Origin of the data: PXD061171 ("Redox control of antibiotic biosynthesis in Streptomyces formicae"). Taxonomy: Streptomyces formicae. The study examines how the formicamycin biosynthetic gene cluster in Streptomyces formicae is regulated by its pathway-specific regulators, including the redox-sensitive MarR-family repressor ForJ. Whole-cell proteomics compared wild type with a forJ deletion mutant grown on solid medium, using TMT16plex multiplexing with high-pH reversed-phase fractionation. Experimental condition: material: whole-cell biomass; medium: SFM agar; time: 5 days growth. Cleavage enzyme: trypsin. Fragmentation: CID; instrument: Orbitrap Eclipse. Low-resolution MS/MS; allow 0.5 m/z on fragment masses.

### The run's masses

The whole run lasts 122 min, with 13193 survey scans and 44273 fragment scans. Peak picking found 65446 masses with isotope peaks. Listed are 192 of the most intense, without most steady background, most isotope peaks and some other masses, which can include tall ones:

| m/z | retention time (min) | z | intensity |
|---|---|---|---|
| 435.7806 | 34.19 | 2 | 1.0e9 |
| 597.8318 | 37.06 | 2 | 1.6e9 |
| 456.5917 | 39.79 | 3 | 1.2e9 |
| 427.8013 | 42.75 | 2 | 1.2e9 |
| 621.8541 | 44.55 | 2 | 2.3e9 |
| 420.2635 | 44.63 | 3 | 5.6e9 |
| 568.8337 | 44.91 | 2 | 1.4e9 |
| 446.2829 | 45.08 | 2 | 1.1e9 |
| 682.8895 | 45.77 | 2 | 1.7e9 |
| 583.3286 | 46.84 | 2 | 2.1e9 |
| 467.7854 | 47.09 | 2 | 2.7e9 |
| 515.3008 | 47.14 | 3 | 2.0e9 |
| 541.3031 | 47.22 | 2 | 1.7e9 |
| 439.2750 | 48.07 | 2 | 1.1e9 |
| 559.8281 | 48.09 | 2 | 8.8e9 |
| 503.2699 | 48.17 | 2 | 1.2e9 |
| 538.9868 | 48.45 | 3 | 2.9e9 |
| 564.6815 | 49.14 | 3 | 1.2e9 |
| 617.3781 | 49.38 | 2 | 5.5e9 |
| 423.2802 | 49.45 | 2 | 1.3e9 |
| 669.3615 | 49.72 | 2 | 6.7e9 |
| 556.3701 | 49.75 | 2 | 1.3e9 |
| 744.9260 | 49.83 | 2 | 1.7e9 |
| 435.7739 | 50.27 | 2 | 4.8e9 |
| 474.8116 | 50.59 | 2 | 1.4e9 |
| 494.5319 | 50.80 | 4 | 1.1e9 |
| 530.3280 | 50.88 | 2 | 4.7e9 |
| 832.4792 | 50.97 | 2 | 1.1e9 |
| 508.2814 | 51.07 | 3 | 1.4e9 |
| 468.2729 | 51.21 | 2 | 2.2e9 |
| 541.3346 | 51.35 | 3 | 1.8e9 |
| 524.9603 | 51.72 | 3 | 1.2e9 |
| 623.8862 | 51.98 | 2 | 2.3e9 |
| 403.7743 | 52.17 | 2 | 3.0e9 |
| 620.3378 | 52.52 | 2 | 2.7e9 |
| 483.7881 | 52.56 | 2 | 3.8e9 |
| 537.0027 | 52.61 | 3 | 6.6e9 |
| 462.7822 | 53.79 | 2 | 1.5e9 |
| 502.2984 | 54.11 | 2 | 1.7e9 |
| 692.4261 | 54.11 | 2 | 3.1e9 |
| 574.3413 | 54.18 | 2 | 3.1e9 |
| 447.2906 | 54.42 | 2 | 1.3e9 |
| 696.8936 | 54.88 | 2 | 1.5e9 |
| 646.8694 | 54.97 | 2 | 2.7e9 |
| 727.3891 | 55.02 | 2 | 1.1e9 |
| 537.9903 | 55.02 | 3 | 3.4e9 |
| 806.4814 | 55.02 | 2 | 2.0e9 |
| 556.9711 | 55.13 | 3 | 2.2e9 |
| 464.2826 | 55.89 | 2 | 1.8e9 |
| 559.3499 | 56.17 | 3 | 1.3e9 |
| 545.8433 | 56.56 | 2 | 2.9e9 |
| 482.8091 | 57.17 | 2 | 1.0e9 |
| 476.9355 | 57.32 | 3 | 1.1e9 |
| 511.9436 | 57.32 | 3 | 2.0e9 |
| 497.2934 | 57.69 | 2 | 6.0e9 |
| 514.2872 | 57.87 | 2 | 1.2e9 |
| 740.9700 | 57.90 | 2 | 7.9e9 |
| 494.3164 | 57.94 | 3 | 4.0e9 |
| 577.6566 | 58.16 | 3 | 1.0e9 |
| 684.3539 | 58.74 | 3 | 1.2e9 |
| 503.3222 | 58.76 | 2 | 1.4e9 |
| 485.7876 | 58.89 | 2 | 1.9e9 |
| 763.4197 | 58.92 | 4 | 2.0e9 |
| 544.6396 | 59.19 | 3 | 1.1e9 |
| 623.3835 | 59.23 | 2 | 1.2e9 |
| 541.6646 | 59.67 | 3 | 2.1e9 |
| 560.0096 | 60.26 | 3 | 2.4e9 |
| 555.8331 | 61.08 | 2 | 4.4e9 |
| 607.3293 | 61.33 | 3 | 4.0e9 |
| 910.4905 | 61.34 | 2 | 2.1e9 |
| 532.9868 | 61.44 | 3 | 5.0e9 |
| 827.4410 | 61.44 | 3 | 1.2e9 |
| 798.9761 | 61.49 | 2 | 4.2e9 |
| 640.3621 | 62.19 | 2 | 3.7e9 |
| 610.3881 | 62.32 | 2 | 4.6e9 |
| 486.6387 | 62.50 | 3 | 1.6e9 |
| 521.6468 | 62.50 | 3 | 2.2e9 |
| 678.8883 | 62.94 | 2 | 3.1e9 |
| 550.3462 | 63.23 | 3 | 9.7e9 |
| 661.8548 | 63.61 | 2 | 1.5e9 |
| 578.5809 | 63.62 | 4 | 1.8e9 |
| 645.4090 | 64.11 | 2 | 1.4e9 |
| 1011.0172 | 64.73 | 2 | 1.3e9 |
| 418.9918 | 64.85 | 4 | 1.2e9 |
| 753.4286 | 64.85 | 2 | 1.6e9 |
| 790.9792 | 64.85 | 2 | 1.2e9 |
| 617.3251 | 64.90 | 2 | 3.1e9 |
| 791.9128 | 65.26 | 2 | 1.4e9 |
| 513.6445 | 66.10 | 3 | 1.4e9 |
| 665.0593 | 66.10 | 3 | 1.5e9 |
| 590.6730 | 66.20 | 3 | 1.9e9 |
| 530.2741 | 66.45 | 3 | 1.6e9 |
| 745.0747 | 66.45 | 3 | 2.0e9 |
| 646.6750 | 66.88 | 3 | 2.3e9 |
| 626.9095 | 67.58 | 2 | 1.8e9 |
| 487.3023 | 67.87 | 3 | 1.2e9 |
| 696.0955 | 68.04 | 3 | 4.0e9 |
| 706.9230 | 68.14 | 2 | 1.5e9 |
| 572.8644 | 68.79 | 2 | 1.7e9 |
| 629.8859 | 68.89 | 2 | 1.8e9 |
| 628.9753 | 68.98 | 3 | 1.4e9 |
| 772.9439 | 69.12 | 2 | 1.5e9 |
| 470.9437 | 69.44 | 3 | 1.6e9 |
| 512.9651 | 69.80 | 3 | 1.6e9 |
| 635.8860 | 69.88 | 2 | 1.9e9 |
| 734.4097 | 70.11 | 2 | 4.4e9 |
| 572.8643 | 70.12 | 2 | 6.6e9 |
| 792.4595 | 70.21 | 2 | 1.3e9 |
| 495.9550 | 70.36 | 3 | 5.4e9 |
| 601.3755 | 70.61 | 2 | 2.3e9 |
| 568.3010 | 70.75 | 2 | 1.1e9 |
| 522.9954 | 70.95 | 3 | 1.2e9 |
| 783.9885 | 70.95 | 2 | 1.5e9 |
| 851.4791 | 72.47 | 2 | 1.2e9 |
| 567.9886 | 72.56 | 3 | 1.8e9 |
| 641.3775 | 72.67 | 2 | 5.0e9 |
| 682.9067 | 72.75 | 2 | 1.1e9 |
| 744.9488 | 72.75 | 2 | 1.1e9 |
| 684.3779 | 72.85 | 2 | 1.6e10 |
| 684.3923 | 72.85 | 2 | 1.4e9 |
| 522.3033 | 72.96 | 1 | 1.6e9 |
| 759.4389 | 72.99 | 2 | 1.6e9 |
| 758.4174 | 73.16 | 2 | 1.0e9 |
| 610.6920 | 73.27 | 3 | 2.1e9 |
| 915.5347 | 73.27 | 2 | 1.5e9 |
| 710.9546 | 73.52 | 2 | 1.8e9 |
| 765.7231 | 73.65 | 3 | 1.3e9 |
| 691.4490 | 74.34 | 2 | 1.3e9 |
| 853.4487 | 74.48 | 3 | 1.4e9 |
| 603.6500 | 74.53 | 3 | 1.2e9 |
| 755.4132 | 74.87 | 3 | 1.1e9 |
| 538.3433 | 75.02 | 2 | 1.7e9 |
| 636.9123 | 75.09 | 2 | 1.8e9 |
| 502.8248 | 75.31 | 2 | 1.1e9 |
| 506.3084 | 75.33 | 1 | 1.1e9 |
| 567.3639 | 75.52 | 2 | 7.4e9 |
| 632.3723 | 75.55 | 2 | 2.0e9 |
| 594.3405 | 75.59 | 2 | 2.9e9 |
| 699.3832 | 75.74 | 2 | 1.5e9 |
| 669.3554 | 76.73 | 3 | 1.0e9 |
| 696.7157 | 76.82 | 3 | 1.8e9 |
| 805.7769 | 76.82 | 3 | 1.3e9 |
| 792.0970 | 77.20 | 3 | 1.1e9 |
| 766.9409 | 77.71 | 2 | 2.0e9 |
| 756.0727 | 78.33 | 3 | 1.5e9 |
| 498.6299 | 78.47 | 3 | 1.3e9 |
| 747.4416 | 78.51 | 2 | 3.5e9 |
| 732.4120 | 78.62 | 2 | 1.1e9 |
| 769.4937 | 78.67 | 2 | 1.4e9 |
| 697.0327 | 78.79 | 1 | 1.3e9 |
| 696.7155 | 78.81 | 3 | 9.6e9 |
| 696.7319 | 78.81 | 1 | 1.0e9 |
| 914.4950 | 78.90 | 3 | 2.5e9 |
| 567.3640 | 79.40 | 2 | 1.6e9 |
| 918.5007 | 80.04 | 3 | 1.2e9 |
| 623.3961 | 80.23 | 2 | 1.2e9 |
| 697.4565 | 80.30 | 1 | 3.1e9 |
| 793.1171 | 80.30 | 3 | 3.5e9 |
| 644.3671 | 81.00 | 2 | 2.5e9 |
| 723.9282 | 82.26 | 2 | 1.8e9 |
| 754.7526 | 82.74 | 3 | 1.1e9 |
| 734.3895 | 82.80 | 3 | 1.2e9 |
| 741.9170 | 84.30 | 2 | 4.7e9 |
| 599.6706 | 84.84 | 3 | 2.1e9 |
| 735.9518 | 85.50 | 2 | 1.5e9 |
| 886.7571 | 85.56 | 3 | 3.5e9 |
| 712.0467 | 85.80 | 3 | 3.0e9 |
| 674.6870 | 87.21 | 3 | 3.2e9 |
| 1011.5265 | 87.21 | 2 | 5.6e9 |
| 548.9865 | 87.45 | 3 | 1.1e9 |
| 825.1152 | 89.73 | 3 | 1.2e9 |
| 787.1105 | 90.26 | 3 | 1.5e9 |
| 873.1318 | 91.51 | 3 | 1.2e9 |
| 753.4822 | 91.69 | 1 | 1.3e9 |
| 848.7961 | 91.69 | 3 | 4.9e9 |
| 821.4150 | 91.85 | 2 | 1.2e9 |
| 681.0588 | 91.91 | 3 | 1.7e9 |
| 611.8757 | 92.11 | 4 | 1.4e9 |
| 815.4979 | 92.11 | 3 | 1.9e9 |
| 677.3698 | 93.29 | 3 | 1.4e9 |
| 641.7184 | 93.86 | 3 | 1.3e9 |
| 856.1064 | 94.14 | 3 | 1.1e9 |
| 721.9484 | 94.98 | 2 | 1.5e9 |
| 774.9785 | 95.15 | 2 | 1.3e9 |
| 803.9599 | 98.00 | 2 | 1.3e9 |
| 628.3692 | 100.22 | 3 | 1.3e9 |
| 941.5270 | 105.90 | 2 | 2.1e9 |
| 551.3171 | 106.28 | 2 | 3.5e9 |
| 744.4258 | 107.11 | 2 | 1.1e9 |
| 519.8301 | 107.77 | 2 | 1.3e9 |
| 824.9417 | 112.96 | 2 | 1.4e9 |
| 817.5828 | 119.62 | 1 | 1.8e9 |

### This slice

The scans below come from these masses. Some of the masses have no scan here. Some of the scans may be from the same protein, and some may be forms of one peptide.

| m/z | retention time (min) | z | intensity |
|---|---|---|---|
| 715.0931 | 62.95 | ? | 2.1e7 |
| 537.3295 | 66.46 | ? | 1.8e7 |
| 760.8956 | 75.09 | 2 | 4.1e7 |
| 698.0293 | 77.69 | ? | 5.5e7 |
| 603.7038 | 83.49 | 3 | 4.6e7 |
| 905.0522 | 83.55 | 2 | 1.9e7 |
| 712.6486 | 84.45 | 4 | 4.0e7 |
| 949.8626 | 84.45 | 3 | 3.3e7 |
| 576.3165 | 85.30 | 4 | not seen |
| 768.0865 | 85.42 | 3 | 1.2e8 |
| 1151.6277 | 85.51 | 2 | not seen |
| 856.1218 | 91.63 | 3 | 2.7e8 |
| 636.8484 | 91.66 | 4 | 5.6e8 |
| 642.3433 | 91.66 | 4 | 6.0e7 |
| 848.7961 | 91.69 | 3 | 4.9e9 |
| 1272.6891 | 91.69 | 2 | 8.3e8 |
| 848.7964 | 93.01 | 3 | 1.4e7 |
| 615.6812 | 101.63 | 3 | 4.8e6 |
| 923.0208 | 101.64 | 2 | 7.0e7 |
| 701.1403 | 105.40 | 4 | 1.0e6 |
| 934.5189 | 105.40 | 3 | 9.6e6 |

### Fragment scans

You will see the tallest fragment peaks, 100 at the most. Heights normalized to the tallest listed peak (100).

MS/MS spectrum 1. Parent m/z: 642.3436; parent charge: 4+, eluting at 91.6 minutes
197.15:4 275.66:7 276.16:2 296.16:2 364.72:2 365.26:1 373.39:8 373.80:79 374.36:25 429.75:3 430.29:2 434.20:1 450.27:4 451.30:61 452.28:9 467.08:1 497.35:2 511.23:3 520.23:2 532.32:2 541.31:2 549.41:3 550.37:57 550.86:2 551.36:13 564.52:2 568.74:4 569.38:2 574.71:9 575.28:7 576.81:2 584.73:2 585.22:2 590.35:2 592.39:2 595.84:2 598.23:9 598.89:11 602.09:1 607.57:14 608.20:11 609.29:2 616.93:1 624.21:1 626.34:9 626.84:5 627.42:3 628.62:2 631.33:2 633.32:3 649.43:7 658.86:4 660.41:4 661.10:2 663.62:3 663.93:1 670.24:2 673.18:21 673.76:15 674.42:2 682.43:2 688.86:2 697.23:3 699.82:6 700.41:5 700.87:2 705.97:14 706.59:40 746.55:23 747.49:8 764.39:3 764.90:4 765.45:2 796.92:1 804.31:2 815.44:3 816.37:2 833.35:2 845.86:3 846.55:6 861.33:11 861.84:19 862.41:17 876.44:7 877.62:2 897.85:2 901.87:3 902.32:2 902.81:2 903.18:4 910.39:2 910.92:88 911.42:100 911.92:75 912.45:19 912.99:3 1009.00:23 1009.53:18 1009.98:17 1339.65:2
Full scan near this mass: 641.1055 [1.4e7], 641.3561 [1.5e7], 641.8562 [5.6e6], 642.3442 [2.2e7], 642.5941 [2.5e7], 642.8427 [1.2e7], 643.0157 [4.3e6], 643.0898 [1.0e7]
Top hit: (tmtpro)-ELLSEYEFPGDDVPVVK(tmtpro) plus a sodium ion in place of a proton (+21.982 Da), site not determined (0.90)
Protein: Elongation factor Tu (tuf, A0A291QDM5)
What each peak is:
- y4^2+, 373.80
- y1, 451.30
- y1 isotope, 452.28
- y7^2+, 549.41
- y2, 550.37
- y9^2+, 626.34
- b3, 660.41
- y10^2+, 699.82
- b9^2+, 706.59
- y4, 746.55
- y11^2+, 764.39
- b12^2+, 861.84
- b5, 876.44
- b5 isotope, 877.62
- y13^2+, 910.39
- b13^2+, 911.42
- b15^2+, 1009.00

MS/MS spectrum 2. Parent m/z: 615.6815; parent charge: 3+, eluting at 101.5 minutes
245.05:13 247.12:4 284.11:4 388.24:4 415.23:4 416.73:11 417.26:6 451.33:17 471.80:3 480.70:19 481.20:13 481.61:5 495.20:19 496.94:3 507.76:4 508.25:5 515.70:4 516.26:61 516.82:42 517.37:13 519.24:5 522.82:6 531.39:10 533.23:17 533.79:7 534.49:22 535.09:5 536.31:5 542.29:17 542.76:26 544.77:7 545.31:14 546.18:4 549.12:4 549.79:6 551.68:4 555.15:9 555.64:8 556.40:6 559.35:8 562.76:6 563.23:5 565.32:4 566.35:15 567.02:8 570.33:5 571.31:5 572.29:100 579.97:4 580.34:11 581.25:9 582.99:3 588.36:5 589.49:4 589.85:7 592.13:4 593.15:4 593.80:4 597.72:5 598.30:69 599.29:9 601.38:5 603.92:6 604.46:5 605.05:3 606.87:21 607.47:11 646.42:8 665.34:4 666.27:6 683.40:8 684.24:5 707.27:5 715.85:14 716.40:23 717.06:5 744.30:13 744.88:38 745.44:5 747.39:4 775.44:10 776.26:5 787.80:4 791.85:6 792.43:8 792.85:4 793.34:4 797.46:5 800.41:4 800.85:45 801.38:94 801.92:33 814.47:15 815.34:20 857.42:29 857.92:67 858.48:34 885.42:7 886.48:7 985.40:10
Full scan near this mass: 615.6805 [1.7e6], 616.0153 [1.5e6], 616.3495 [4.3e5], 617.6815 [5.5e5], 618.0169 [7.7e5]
Top hit: (tmtpro)-LLDEGQAGENVGLLL (0.90)
Protein: Elongation factor Tu (tuf, A0A291QDM5)
What each peak is:
- y2, 245.05
- y4, 415.23
- b7^2+, 516.26
- b2, 531.39
- b3, 646.42
- b11^2+, 715.85
- b12^2+, 744.88
- b4, 775.44
- b4 isotope, 776.26
- b13^2+, 801.38
- y8 or b5-H2O, 814.47
- b14^2+, 857.92
- y9, 885.42

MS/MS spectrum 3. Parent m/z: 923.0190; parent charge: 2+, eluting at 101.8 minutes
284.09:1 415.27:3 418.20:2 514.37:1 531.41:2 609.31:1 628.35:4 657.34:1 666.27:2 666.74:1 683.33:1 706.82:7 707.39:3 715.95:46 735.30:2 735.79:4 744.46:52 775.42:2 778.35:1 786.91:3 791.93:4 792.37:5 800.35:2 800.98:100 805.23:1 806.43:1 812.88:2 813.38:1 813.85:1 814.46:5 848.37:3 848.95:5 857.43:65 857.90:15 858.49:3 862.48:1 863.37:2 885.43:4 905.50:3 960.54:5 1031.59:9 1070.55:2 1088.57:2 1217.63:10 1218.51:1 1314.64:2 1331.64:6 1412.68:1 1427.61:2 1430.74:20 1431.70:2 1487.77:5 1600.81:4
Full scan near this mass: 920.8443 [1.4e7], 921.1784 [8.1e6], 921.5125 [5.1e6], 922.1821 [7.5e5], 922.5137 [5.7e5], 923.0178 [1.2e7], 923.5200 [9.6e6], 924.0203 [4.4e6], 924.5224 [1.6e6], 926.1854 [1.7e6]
The same neutral mass as scan 2, in a different charge state and at about the same time. The peaks in common include that scan's b2, b4, y4 and y9.
Top hit: (tmtpro)-LLDEGQAGENVGLLL (0.99)
Protein: Elongation factor Tu (tuf, A0A291QDM5)
What each peak is:
- y4, 415.27
- y5, 514.37
- b2, 531.41
- b4, 775.42
- y9, 885.43
- b6, 960.54
- b7, 1031.59
- b8, 1088.57
- b9, 1217.63
- b9 isotope, 1218.51
- b10, 1331.64
- b11-H2O, 1412.68
- b11, 1430.74
- b11 isotope, 1431.70
- b12, 1487.77
- b13, 1600.81

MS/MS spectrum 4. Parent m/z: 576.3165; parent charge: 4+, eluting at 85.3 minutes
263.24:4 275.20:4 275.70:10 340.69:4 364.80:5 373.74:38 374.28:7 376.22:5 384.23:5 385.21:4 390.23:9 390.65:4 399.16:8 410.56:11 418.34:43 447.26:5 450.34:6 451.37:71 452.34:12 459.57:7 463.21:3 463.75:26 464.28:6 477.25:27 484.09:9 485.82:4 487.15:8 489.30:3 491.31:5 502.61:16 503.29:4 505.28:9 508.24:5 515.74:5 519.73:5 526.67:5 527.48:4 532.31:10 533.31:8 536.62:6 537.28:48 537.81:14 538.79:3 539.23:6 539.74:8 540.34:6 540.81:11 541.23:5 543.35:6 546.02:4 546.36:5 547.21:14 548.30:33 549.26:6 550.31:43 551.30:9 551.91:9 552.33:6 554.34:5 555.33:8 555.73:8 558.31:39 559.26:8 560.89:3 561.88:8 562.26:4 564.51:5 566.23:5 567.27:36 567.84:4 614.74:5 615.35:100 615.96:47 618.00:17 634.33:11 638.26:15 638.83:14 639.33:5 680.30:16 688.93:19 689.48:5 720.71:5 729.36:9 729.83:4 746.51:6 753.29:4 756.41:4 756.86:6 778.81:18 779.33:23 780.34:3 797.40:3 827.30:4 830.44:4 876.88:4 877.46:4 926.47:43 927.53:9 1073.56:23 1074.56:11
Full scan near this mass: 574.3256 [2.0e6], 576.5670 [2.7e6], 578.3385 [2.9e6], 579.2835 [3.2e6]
Compared with scan 1, the neutral mass is about 264.11 Da lighter. Shared peaks include scan 1's y1, y2, y4 and y4^2+. Shifted by that mass, divided by the ion's charge: that scan's b12^2+ to 729.36 (b10^2+ here), y10^2+ to 567.27 (y8^2+ here).
Top hit: (tmtpro)-LSEYEFPGDDVPVVK(tmtpro) (0.99)
Protein: Elongation factor Tu (tuf, A0A291QDM5)
What each peak is:
- y2^2+, 275.70
- y4^2+, 373.74
- b1, 418.34
- y1, 451.37
- y1 isotope, 452.34
- b5^2+, 463.75
- a2, 477.25
- b2, 505.28
- y2-H2O, 532.31
- b6^2+, 537.28
- y2, 550.31
- y2 isotope, 551.30
- y8^2+, 567.27
- y9^2+, 615.35
- b3, 634.33
- y10^2+, 688.93
- b10^2+, 729.36
- y4, 746.51
- b11^2+, 778.81
- b4, 797.40
- b5 or b14^2+, 926.47
- b6, 1073.56
- b6 isotope, 1074.56

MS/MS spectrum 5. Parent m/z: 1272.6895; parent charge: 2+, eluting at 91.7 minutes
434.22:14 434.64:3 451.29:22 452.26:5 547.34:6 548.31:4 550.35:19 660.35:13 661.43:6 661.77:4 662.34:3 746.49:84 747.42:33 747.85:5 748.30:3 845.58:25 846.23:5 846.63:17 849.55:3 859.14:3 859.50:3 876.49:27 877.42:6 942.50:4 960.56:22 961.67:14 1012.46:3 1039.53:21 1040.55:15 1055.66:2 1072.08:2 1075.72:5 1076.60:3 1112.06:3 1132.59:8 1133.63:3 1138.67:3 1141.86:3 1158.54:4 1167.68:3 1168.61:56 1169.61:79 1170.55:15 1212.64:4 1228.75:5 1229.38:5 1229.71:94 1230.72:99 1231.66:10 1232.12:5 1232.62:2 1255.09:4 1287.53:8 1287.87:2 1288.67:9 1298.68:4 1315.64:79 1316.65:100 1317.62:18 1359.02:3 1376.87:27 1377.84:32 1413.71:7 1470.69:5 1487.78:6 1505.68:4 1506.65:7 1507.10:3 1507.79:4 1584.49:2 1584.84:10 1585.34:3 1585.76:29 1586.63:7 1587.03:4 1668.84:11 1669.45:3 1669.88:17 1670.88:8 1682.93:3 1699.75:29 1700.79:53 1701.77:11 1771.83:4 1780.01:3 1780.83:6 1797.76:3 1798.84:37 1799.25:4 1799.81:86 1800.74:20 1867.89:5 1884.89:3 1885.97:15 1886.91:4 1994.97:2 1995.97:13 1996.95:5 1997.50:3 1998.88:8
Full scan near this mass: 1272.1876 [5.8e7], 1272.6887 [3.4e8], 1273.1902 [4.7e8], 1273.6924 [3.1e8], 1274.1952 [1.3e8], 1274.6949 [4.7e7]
Compared with scan 1, this peptide measures about 21.98 Da lighter. The peaks in common include that scan's b3, b5, y1, y2 and y4.
Top hit: (tmtpro)-ELLSEYEFPGDDVPVVK(tmtpro) (0.99)
Protein: Elongation factor Tu (tuf, A0A291QDM5)
What each peak is:
- b1, 434.22
- y1, 451.29
- y1 isotope, 452.26
- b2, 547.34
- y2, 550.35
- b3, 660.35
- b3 isotope, 661.43
- y4, 746.49
- y5, 845.58
- b5, 876.49
- b5 isotope, 877.42
- y6-H2O, 942.50
- y6, 960.56
- y6 isotope, 961.67
- b6, 1039.53
- b6 isotope, 1040.55
- y7, 1075.72
- y7 isotope, 1076.60
- y8, 1132.59
- y8 isotope, 1133.63
- b7, 1168.61
- y9-NH3, 1212.64
- y9, 1229.71
- b8, 1315.64
- y10, 1376.87
- y11-H2O, 1487.78
- b11, 1584.84
- y12, 1668.84
- b12, 1699.75
- b13, 1798.84
- y14, 1884.89
- b15, 1994.97

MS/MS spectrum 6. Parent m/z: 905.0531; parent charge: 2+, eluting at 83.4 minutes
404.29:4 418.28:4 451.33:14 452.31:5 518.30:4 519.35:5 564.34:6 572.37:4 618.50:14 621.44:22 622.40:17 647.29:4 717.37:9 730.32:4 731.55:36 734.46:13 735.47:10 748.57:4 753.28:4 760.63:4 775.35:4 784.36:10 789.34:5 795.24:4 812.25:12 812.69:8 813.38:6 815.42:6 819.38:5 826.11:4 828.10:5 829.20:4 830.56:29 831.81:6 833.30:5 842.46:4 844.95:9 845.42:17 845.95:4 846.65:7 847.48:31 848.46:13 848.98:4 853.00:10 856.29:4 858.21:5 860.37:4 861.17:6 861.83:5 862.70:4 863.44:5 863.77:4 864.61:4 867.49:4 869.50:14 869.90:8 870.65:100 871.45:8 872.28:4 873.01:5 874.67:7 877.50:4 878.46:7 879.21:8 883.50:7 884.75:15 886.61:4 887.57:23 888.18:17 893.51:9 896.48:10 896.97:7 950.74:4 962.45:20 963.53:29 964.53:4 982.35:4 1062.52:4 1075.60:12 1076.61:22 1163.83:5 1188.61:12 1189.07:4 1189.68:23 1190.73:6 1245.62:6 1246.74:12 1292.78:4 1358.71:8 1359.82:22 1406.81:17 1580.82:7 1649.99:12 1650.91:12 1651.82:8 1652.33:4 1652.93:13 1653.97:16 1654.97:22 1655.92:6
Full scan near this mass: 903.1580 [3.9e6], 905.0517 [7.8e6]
Top hit: (tmtpro)-VNETVDIIGIK(tmtpro) (0.99)
Protein: Elongation factor Tu (tuf, A0A291QDM5)
What each peak is:
- b1, 404.29
- y1, 451.33
- y1 isotope, 452.31
- b2, 518.30
- y2, 564.34
- y3, 621.44
- b3, 647.29
- y4-NH3, 717.37
- b4-H2O, 730.32
- y4, 734.46
- y5-NH3, 830.56
- y5 or b5, 847.48
- b6, 962.45
- b7, 1075.60
- b8, 1188.61
- b9, 1245.62
- b10, 1358.71

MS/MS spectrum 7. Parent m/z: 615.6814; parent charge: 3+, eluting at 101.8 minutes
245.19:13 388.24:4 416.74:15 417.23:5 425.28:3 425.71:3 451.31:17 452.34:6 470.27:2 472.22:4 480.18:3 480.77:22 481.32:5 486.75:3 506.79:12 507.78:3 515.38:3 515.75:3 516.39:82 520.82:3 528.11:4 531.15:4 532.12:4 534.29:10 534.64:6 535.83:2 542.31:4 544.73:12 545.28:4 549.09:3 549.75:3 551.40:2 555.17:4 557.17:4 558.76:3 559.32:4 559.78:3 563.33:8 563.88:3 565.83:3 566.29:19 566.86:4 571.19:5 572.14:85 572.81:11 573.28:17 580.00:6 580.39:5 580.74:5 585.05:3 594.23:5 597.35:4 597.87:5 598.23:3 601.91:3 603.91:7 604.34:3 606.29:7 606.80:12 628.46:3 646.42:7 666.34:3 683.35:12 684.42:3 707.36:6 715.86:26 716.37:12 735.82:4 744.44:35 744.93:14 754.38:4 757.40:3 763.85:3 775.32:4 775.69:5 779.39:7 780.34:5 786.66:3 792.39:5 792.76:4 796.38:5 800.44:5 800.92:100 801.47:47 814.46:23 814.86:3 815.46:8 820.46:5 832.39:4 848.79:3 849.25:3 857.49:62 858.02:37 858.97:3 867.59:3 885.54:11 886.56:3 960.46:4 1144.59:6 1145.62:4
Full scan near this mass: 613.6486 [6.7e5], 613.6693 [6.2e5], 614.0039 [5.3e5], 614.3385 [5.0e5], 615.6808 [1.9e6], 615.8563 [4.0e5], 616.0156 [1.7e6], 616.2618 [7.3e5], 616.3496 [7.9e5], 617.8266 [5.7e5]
Same precursor as scan 2 and at about the same time. Shared peaks include that scan's b3, b7^2+, b11^2+, b12^2+, b13^2+, b14^2+, y2 and y9.
Top hit: (tmtpro)-LLDEGQAGENVGLLL (0.90)
Protein: Elongation factor Tu (tuf, A0A291QDM5)
What each peak is:
- y2, 245.19
- b5^2+, 416.74
- b6^2+, 480.77
- b7^2+, 516.39
- b8^2+, 544.73
- b3, 646.42
- b11^2+, 715.86
- b12^2+, 744.44
- b13^2+, 800.92
- y8, 814.46
- b5, 832.39
- b14^2+, 857.49
- y9, 885.54
- y9 isotope, 886.56
- b6, 960.46

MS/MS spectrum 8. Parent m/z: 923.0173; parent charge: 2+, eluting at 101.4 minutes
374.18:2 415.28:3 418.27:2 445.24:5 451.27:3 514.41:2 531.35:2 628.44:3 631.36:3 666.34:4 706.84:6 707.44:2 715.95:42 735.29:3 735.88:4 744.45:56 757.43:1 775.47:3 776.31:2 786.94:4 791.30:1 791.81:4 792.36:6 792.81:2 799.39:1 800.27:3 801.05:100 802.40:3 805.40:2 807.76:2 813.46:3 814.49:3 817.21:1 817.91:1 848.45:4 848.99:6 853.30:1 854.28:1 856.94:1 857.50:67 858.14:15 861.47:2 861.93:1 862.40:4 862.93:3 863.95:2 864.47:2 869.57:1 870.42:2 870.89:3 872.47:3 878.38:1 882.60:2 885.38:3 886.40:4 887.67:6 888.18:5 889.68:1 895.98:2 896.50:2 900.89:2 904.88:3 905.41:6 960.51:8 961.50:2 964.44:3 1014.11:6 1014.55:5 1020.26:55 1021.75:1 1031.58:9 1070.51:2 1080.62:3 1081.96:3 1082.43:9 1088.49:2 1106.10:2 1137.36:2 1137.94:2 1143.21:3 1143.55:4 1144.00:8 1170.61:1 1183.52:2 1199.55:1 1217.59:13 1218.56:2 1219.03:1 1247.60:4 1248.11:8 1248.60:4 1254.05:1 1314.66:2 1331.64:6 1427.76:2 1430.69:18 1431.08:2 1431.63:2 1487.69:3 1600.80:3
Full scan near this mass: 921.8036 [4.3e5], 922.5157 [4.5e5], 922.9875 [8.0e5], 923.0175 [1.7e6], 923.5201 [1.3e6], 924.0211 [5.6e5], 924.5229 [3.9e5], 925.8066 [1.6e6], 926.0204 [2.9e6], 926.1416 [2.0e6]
The same neutral mass as scan 2, in a different charge state and at about the same time. The peaks in common include scan 2's b2, b4, y4 and y9.
Top hit: (tmtpro)-LLDEGQAGENVGLLL (0.90)
Protein: Elongation factor Tu (tuf, A0A291QDM5)
What each peak is:
- y4, 415.28
- b2, 531.35
- b4, 775.47
- b4 isotope, 776.31
- y9, 885.38
- b6, 960.51
- b6 isotope, 961.50
- b7-NH3, 1014.55
- b7, 1031.58
- b8, 1088.49
- b9, 1217.59
- b9 isotope, 1218.56
- b10, 1331.64
- y14, 1427.76
- b11, 1430.69
- b12, 1487.69
- b13, 1600.80

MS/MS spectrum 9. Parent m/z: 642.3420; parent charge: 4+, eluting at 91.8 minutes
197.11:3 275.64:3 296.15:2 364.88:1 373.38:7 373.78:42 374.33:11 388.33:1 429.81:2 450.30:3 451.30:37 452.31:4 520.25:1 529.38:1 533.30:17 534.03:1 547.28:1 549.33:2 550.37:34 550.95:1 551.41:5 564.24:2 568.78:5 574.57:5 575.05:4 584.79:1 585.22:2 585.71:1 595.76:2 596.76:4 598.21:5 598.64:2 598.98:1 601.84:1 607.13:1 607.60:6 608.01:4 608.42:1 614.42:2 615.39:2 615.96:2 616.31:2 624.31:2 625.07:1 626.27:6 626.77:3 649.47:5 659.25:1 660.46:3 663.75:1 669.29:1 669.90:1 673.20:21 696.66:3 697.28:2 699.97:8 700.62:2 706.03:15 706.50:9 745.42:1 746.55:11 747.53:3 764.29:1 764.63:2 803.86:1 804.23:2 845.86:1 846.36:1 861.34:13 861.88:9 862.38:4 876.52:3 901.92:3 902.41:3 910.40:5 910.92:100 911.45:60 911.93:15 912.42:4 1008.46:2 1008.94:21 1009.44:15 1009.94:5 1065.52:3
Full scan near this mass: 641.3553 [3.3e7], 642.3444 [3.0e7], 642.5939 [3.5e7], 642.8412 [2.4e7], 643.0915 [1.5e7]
The same precursor as scan 1 and at about the same time. Shared peaks include scan 1's y1, y2, y4, y4^2+, y7^2+, y9^2+, y10^2+ and y13^2+.
Top hit: (tmtpro)-ELLSEYEFPGDDVPVVK(tmtpro) with a sodium ion in place of a proton (+21.982 Da); the site is not settled (0.90)
Protein: Elongation factor Tu (tuf, A0A291QDM5)
What each peak is:
- y4^2+, 373.78
- y1, 451.30
- y1 isotope, 452.31
- y2-NH3, 533.30
- y7^2+, 549.33
- y2, 550.37
- y9^2+, 626.27
- y3, 649.47
- b3, 660.46
- y10^2+, 699.97
- y4, 746.55
- b12^2+, 861.34
- b5, 876.52
- y13^2+, 910.40
- b15^2+, 1008.94

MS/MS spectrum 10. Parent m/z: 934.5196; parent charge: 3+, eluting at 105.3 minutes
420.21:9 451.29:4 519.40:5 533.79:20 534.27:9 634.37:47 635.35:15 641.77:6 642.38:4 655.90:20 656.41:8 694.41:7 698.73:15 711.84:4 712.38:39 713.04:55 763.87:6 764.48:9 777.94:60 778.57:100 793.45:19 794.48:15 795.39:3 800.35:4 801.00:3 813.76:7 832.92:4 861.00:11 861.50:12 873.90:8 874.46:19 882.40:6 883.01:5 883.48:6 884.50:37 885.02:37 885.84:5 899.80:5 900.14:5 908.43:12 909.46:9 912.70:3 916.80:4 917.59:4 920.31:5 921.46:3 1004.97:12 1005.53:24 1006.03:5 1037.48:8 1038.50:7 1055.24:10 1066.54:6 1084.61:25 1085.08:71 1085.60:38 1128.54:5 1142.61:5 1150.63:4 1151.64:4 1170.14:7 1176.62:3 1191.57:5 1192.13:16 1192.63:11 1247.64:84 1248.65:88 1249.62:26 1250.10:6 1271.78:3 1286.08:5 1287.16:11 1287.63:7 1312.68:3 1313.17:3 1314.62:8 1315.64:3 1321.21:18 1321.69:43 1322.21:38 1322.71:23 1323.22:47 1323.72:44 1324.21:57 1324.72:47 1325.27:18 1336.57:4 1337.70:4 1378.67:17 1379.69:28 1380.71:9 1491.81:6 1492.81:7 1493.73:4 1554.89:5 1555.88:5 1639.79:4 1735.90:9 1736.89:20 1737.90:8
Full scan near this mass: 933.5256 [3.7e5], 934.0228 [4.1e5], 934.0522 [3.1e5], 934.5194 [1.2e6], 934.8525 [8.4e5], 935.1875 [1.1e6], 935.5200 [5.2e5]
Top hit: (tmtpro)-DVDK(tmtpro)PFLMPIEDVFTITGR (0.99)
Protein: Elongation factor Tu (tuf, A0A291QDM5)
What each peak is:
- b1, 420.21
- b4^2+, 533.79
- b3, 634.37
- b3 isotope, 635.35
- b6^2+, 655.90
- y6, 694.41
- b7^2+, 712.38
- b8^2+, 777.94
- y7, 793.45
- b10-NH3^2+ or b10-H2O^2+, 874.46
- b10^2+, 883.01
- y8, 908.43
- b12^2+, 1005.53
- y9, 1037.48
- b4, 1066.54
- y16^2+, 1085.08
- y10, 1150.63
- y18^2+, 1192.13
- y11, 1247.64
- y12, 1378.67
- y13, 1491.81
- y13 isotope, 1492.81
- b8, 1554.89
- b8 isotope, 1555.88
- y15, 1735.90

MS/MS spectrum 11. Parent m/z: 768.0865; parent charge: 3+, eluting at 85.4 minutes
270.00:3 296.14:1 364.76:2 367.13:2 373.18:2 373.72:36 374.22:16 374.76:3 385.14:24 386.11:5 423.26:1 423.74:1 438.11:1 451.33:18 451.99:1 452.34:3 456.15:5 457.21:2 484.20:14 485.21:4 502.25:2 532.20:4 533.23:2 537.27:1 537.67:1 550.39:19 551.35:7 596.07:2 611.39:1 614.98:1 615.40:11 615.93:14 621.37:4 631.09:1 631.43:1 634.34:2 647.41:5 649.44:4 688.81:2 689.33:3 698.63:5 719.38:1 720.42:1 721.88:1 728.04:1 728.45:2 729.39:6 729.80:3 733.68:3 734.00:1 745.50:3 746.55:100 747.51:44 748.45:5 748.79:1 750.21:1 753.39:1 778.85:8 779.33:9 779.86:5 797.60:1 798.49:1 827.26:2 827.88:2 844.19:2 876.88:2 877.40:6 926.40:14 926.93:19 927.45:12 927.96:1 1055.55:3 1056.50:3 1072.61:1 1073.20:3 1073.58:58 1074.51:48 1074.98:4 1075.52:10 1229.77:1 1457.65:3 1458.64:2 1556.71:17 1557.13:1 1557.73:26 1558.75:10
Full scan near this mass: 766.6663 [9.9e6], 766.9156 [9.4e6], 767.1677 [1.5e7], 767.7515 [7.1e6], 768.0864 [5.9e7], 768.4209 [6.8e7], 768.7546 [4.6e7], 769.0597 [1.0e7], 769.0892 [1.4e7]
Same neutral mass as scan 4, in a different charge state and at about the same time. Recurring here: that scan's b10^2+, b11^2+, y1, y2, y4, y4^2+, y9^2+ and y10^2+.
Top hit: (tmtpro)-LSEYEFPGDDVPVVK(tmtpro) (0.99)
Protein: Elongation factor Tu (tuf, A0A291QDM5)
What each peak is:
- y4^2+, 373.72
- y1, 451.33
- y2, 550.39
- y2 isotope, 551.35
- y9^2+, 615.40
- y3, 649.44
- y10^2+, 688.81
- b10^2+, 729.80
- y4, 746.55
- y4 isotope, 747.51
- b11^2+, 778.85
- b13^2+, 877.40
- b14^2+, 926.93
- b6-H2O, 1055.55
- b6, 1073.58
- b6 isotope, 1074.51
- b10, 1457.65
- b10 isotope, 1458.64
- b11, 1556.71

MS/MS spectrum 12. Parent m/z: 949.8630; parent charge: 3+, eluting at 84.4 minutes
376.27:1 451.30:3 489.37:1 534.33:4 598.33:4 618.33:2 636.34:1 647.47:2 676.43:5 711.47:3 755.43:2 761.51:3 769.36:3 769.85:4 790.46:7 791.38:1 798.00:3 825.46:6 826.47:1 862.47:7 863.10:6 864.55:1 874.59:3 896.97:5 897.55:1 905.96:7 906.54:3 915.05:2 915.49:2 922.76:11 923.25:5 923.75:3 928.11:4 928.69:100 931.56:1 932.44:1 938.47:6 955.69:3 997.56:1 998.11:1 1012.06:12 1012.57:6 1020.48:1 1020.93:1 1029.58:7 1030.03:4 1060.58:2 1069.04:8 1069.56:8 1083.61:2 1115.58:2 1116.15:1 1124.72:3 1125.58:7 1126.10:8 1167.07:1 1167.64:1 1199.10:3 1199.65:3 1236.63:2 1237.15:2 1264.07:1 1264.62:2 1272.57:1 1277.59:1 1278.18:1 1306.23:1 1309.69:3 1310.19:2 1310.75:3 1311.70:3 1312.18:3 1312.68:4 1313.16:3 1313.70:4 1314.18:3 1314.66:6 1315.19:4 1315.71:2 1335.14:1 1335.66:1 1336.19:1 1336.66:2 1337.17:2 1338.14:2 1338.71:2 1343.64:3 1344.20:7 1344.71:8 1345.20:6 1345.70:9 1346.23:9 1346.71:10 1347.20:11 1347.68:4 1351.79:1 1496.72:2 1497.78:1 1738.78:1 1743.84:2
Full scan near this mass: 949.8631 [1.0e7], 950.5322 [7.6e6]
Top hit: (tmtpro)-ALEGDK(tmtpro)EWGESVLNLM(ox)K(tmtpro) (0.99)
Protein: Elongation factor Tu (tuf, A0A291QDM5)
What each peak is:
- y1, 451.30
- y2, 598.33
- b3, 618.33
- b7^2+, 676.43
- y3, 711.47
- b8^2+, 769.36
- b5, 790.46
- b5 isotope, 791.38
- b9^2+, 798.00
- y4, 825.46
- y4 isotope, 826.47
- b10^2+, 862.47
- b11^2+, 905.96
- y5, 938.47
- b12^2+, 955.69
- b13^2+, 1012.06
- y12^2+, 1029.58
- b14^2+, 1069.56
- y14^2+, 1115.58
- y7, 1124.72
- b15^2+, 1126.10
- b16^2+, 1199.10
- y9, 1310.75
- y9 isotope, 1311.70

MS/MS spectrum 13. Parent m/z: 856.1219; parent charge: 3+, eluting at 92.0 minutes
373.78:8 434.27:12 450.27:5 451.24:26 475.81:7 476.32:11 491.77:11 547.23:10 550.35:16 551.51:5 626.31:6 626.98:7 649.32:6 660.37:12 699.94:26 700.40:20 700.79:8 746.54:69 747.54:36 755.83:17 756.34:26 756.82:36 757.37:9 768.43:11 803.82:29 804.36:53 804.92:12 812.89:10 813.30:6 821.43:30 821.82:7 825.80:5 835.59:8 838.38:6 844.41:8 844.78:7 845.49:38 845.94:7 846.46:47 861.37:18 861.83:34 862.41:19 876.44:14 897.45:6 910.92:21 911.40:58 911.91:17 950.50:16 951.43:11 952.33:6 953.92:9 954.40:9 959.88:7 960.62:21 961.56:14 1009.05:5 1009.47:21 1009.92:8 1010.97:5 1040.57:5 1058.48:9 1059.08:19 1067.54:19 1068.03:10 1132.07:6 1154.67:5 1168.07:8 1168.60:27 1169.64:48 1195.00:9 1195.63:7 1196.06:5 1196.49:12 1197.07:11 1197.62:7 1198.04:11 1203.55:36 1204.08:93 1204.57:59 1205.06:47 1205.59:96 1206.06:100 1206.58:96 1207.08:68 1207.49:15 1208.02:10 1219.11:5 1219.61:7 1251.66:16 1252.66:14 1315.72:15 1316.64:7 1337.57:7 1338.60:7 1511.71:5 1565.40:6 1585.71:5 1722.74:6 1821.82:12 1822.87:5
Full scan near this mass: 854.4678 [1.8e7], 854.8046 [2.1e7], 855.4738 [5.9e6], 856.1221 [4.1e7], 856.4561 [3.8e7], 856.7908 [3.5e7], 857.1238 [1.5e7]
Same neutral mass as scan 1, at another charge and at about the same time. The peaks in common include that scan's b13^2+, b15^2+, y1, y2, y4, y4^2+, y9^2+ and y10^2+.
Top hit: (tmtpro)-ELLSEYEFPGDDVPVVK(tmtpro) and a sodium ion in place of a proton (+21.982 Da), position not fixed by the fragments (0.90)
Protein: Elongation factor Tu (tuf, A0A291QDM5)
What each peak is:
- y4^2+, 373.78
- b1, 434.27
- y1, 451.24
- b2, 547.23
- y2, 550.35
- y2 isotope, 551.51
- y9^2+, 626.31
- b3, 660.37
- y10^2+, 699.94
- y4, 746.54
- b11^2+, 804.36
- y5, 845.49
- y12^2+, 845.94
- b12^2+, 861.83
- b5, 876.44
- b13^2+, 911.40
- b14-H2O^2+, 950.50
- y14^2+, 954.40
- y6, 960.62
- y6 isotope, 961.56
- b15^2+, 1009.47
- y16^2+, 1067.54
- y8, 1154.67
- b7, 1168.60
- y9, 1251.66
- y9 isotope, 1252.66
- b8, 1315.72
- b8 isotope, 1316.64

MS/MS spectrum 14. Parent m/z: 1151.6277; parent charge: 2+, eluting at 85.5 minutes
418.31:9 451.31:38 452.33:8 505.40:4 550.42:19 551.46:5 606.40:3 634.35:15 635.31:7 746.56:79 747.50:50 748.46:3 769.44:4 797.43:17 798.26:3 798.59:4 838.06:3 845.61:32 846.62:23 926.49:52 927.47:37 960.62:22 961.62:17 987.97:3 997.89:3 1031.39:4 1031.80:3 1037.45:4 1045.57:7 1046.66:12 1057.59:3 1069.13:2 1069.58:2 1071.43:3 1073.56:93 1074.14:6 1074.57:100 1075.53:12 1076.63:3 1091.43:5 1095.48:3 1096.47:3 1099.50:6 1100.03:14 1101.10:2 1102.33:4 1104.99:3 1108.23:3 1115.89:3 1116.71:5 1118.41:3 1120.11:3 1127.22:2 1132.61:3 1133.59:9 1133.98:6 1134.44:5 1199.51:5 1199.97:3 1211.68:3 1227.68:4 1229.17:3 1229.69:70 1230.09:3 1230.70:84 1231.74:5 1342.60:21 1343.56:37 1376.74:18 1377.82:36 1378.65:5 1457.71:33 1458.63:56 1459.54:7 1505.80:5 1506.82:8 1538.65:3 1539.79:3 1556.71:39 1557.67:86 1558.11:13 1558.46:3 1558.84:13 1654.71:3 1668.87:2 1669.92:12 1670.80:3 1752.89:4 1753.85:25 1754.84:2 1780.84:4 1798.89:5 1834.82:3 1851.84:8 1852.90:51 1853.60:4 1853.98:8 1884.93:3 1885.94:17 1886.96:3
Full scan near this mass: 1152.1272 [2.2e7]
The same neutral mass as scan 11, at another charge and at about the same time. The peaks in common include that scan's b6, b10, b11, y1, y2 and y4.
Top hit: (tmtpro)-LSEYEFPGDDVPVVK(tmtpro) (0.99)
Protein: Elongation factor Tu (tuf, A0A291QDM5)
What each peak is:
- b1, 418.31
- y1, 451.31
- y1 isotope, 452.33
- b2, 505.40
- y2, 550.42
- y2 isotope, 551.46
- a3, 606.40
- b3, 634.35
- b3 isotope, 635.31
- y4, 746.56
- y4 isotope, 747.50
- a4, 769.44
- b4, 797.43
- b4 isotope, 798.26
- y5, 845.61
- b5, 926.49
- b5 isotope, 927.47
- y6, 960.62
- a6, 1045.57
- y7-H2O, 1057.59
- b6, 1073.56
- y8, 1132.61
- y9-H2O, 1211.68
- b8, 1227.68
- y9, 1229.69
- b9, 1342.60
- y10, 1376.74
- b10, 1457.71
- y11, 1505.80
- b11-H2O, 1538.65
- b11, 1556.71
- y12, 1668.87
- b13, 1752.89
- y13-NH3, 1780.84
- b14, 1851.84
- y14, 1884.93

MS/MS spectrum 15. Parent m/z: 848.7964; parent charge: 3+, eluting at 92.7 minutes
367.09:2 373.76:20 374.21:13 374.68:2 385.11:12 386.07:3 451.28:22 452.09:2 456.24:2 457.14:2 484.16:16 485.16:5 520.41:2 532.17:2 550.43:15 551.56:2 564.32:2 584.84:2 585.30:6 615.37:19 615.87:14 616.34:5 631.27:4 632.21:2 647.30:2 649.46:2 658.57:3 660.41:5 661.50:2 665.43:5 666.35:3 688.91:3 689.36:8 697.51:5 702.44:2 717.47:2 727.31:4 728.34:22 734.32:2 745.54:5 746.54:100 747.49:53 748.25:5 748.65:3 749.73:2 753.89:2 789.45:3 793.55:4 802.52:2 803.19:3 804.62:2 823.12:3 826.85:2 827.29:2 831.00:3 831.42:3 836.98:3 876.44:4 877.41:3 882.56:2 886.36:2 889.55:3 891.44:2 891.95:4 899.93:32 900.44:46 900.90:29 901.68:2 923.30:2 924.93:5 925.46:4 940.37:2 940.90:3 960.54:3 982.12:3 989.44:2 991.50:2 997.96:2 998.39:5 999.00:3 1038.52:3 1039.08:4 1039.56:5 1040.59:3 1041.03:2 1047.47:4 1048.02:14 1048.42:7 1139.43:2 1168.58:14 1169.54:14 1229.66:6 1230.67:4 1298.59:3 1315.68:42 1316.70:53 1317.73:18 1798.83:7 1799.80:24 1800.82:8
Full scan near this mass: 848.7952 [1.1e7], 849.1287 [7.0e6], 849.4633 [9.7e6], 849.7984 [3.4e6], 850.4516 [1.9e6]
The same neutral mass as scan 5, in a different charge state. Shared peaks include scan 5's b7, b8, b13, y1, y2, y4, y6 and y9.
Top hit: (tmtpro)-ELLSEYEFPGDDVPVVK(tmtpro) (0.99)
Protein: Elongation factor Tu (tuf, A0A291QDM5)
What each peak is:
- y4^2+, 373.76
- y1, 451.28
- y1 isotope, 452.09
- y2, 550.43
- y2 isotope, 551.56
- y9^2+, 615.37
- y3, 649.46
- b3, 660.41
- b3 isotope, 661.50
- y10^2+, 688.91
- y4, 746.54
- b5, 876.44
- b13^2+, 900.44
- y6, 960.54
- b16-H2O^2+, 1038.52
- b6, 1039.56
- b6 isotope, 1040.59
- b16^2+, 1048.02
- b7, 1168.58
- y9, 1229.66
- y9 isotope, 1230.67
- b8, 1315.68
- b13, 1798.83

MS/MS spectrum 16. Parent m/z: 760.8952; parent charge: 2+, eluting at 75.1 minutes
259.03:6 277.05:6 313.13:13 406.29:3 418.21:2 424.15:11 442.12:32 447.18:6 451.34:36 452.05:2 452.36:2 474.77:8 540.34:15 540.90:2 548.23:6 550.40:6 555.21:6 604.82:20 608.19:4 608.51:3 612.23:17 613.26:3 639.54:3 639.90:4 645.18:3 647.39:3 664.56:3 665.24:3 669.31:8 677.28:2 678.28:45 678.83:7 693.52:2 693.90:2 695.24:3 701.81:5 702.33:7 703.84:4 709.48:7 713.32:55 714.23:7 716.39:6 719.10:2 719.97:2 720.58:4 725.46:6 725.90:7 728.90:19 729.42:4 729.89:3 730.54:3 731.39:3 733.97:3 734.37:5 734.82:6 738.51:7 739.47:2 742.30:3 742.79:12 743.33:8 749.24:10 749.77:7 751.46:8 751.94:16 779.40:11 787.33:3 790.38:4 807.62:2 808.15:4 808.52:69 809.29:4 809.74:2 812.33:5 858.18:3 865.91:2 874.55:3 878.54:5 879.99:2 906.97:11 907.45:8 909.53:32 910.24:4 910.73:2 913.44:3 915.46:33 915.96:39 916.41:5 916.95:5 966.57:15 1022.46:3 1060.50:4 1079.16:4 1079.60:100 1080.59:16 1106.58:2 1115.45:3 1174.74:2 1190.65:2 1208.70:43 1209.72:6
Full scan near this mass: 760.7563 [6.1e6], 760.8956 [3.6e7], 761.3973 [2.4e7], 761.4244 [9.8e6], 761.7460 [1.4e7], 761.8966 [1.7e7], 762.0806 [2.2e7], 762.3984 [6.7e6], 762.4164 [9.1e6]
Top hit: (tmtpro)-TTTTVTGIEM(ox)F (0.99)
Protein: Elongation factor Tu (tuf, A0A291QDM5)
What each peak is:
- y2, 313.13
- b1, 406.29
- y3-H2O, 424.15
- y3, 442.12
- y4, 555.21
- b3, 608.51
- y5, 612.23
- y5 isotope, 613.26
- b4, 709.48
- y6, 713.32
- y6 isotope, 714.23
- precursor-H2O^2+, 751.94
- b5-H2O, 790.38
- b5, 808.52
- y7, 812.33
- b6, 909.53
- y8, 913.44
- b7, 966.57
- b8, 1079.60
- b8 isotope, 1080.59
- y10, 1115.45
- b9-H2O, 1190.65
- b9, 1208.70
- b9 isotope, 1209.72

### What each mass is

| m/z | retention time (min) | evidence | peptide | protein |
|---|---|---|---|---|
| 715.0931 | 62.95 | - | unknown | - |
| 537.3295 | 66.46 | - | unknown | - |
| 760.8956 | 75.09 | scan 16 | (tmtpro)-TTTTVTGIEM(ox)F | tuf |
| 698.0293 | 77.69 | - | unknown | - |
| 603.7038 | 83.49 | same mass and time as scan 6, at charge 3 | (tmtpro)-VNETVDIIGIK(tmtpro) | tuf |
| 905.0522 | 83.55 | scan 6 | (tmtpro)-VNETVDIIGIK(tmtpro) | tuf |
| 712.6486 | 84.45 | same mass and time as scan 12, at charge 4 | (tmtpro)-ALEGDK(tmtpro)EWGESVLNLM(ox)K(tmtpro) | tuf |
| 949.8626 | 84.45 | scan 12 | (tmtpro)-ALEGDK(tmtpro)EWGESVLNLM(ox)K(tmtpro) | tuf |
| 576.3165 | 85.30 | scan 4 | (tmtpro)-LSEYEFPGDDVPVVK(tmtpro) | tuf |
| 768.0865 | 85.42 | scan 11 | (tmtpro)-LSEYEFPGDDVPVVK(tmtpro) | tuf |
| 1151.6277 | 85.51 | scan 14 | (tmtpro)-LSEYEFPGDDVPVVK(tmtpro) | tuf |
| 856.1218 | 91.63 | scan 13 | (tmtpro)-ELLSEYEFPGDDVPVVK(tmtpro) + a sodium ion in place of a proton (+21.982 Da) (site open) | tuf |
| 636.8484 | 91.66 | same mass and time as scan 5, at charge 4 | (tmtpro)-ELLSEYEFPGDDVPVVK(tmtpro) | tuf |
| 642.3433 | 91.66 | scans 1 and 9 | (tmtpro)-ELLSEYEFPGDDVPVVK(tmtpro) and a sodium ion in place of a proton (+21.982 Da), position not fixed by the fragments | tuf |
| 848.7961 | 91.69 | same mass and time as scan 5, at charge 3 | (tmtpro)-ELLSEYEFPGDDVPVVK(tmtpro) | tuf |
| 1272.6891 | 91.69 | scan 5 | (tmtpro)-ELLSEYEFPGDDVPVVK(tmtpro) | tuf |
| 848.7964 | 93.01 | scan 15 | (tmtpro)-ELLSEYEFPGDDVPVVK(tmtpro) | tuf |
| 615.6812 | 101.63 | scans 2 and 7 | (tmtpro)-LLDEGQAGENVGLLL | tuf |
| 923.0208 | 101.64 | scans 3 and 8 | (tmtpro)-LLDEGQAGENVGLLL | tuf |
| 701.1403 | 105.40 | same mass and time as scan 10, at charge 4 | (tmtpro)-DVDK(tmtpro)PFLMPIEDVFTITGR | tuf |
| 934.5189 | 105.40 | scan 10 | (tmtpro)-DVDK(tmtpro)PFLMPIEDVFTITGR | tuf |

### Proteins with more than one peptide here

- Scans 1, 2, 3, 4, 5, 6, 7, 8, 9, 10, 11, 12, 13, 14, 15 and 16: 7 peptides of Elongation factor Tu (tuf, A0A291QDM5). These scans cover residues 158-174, 180-196, 208-226, 241-251, 255-265 and 268-282 of its 397 residues.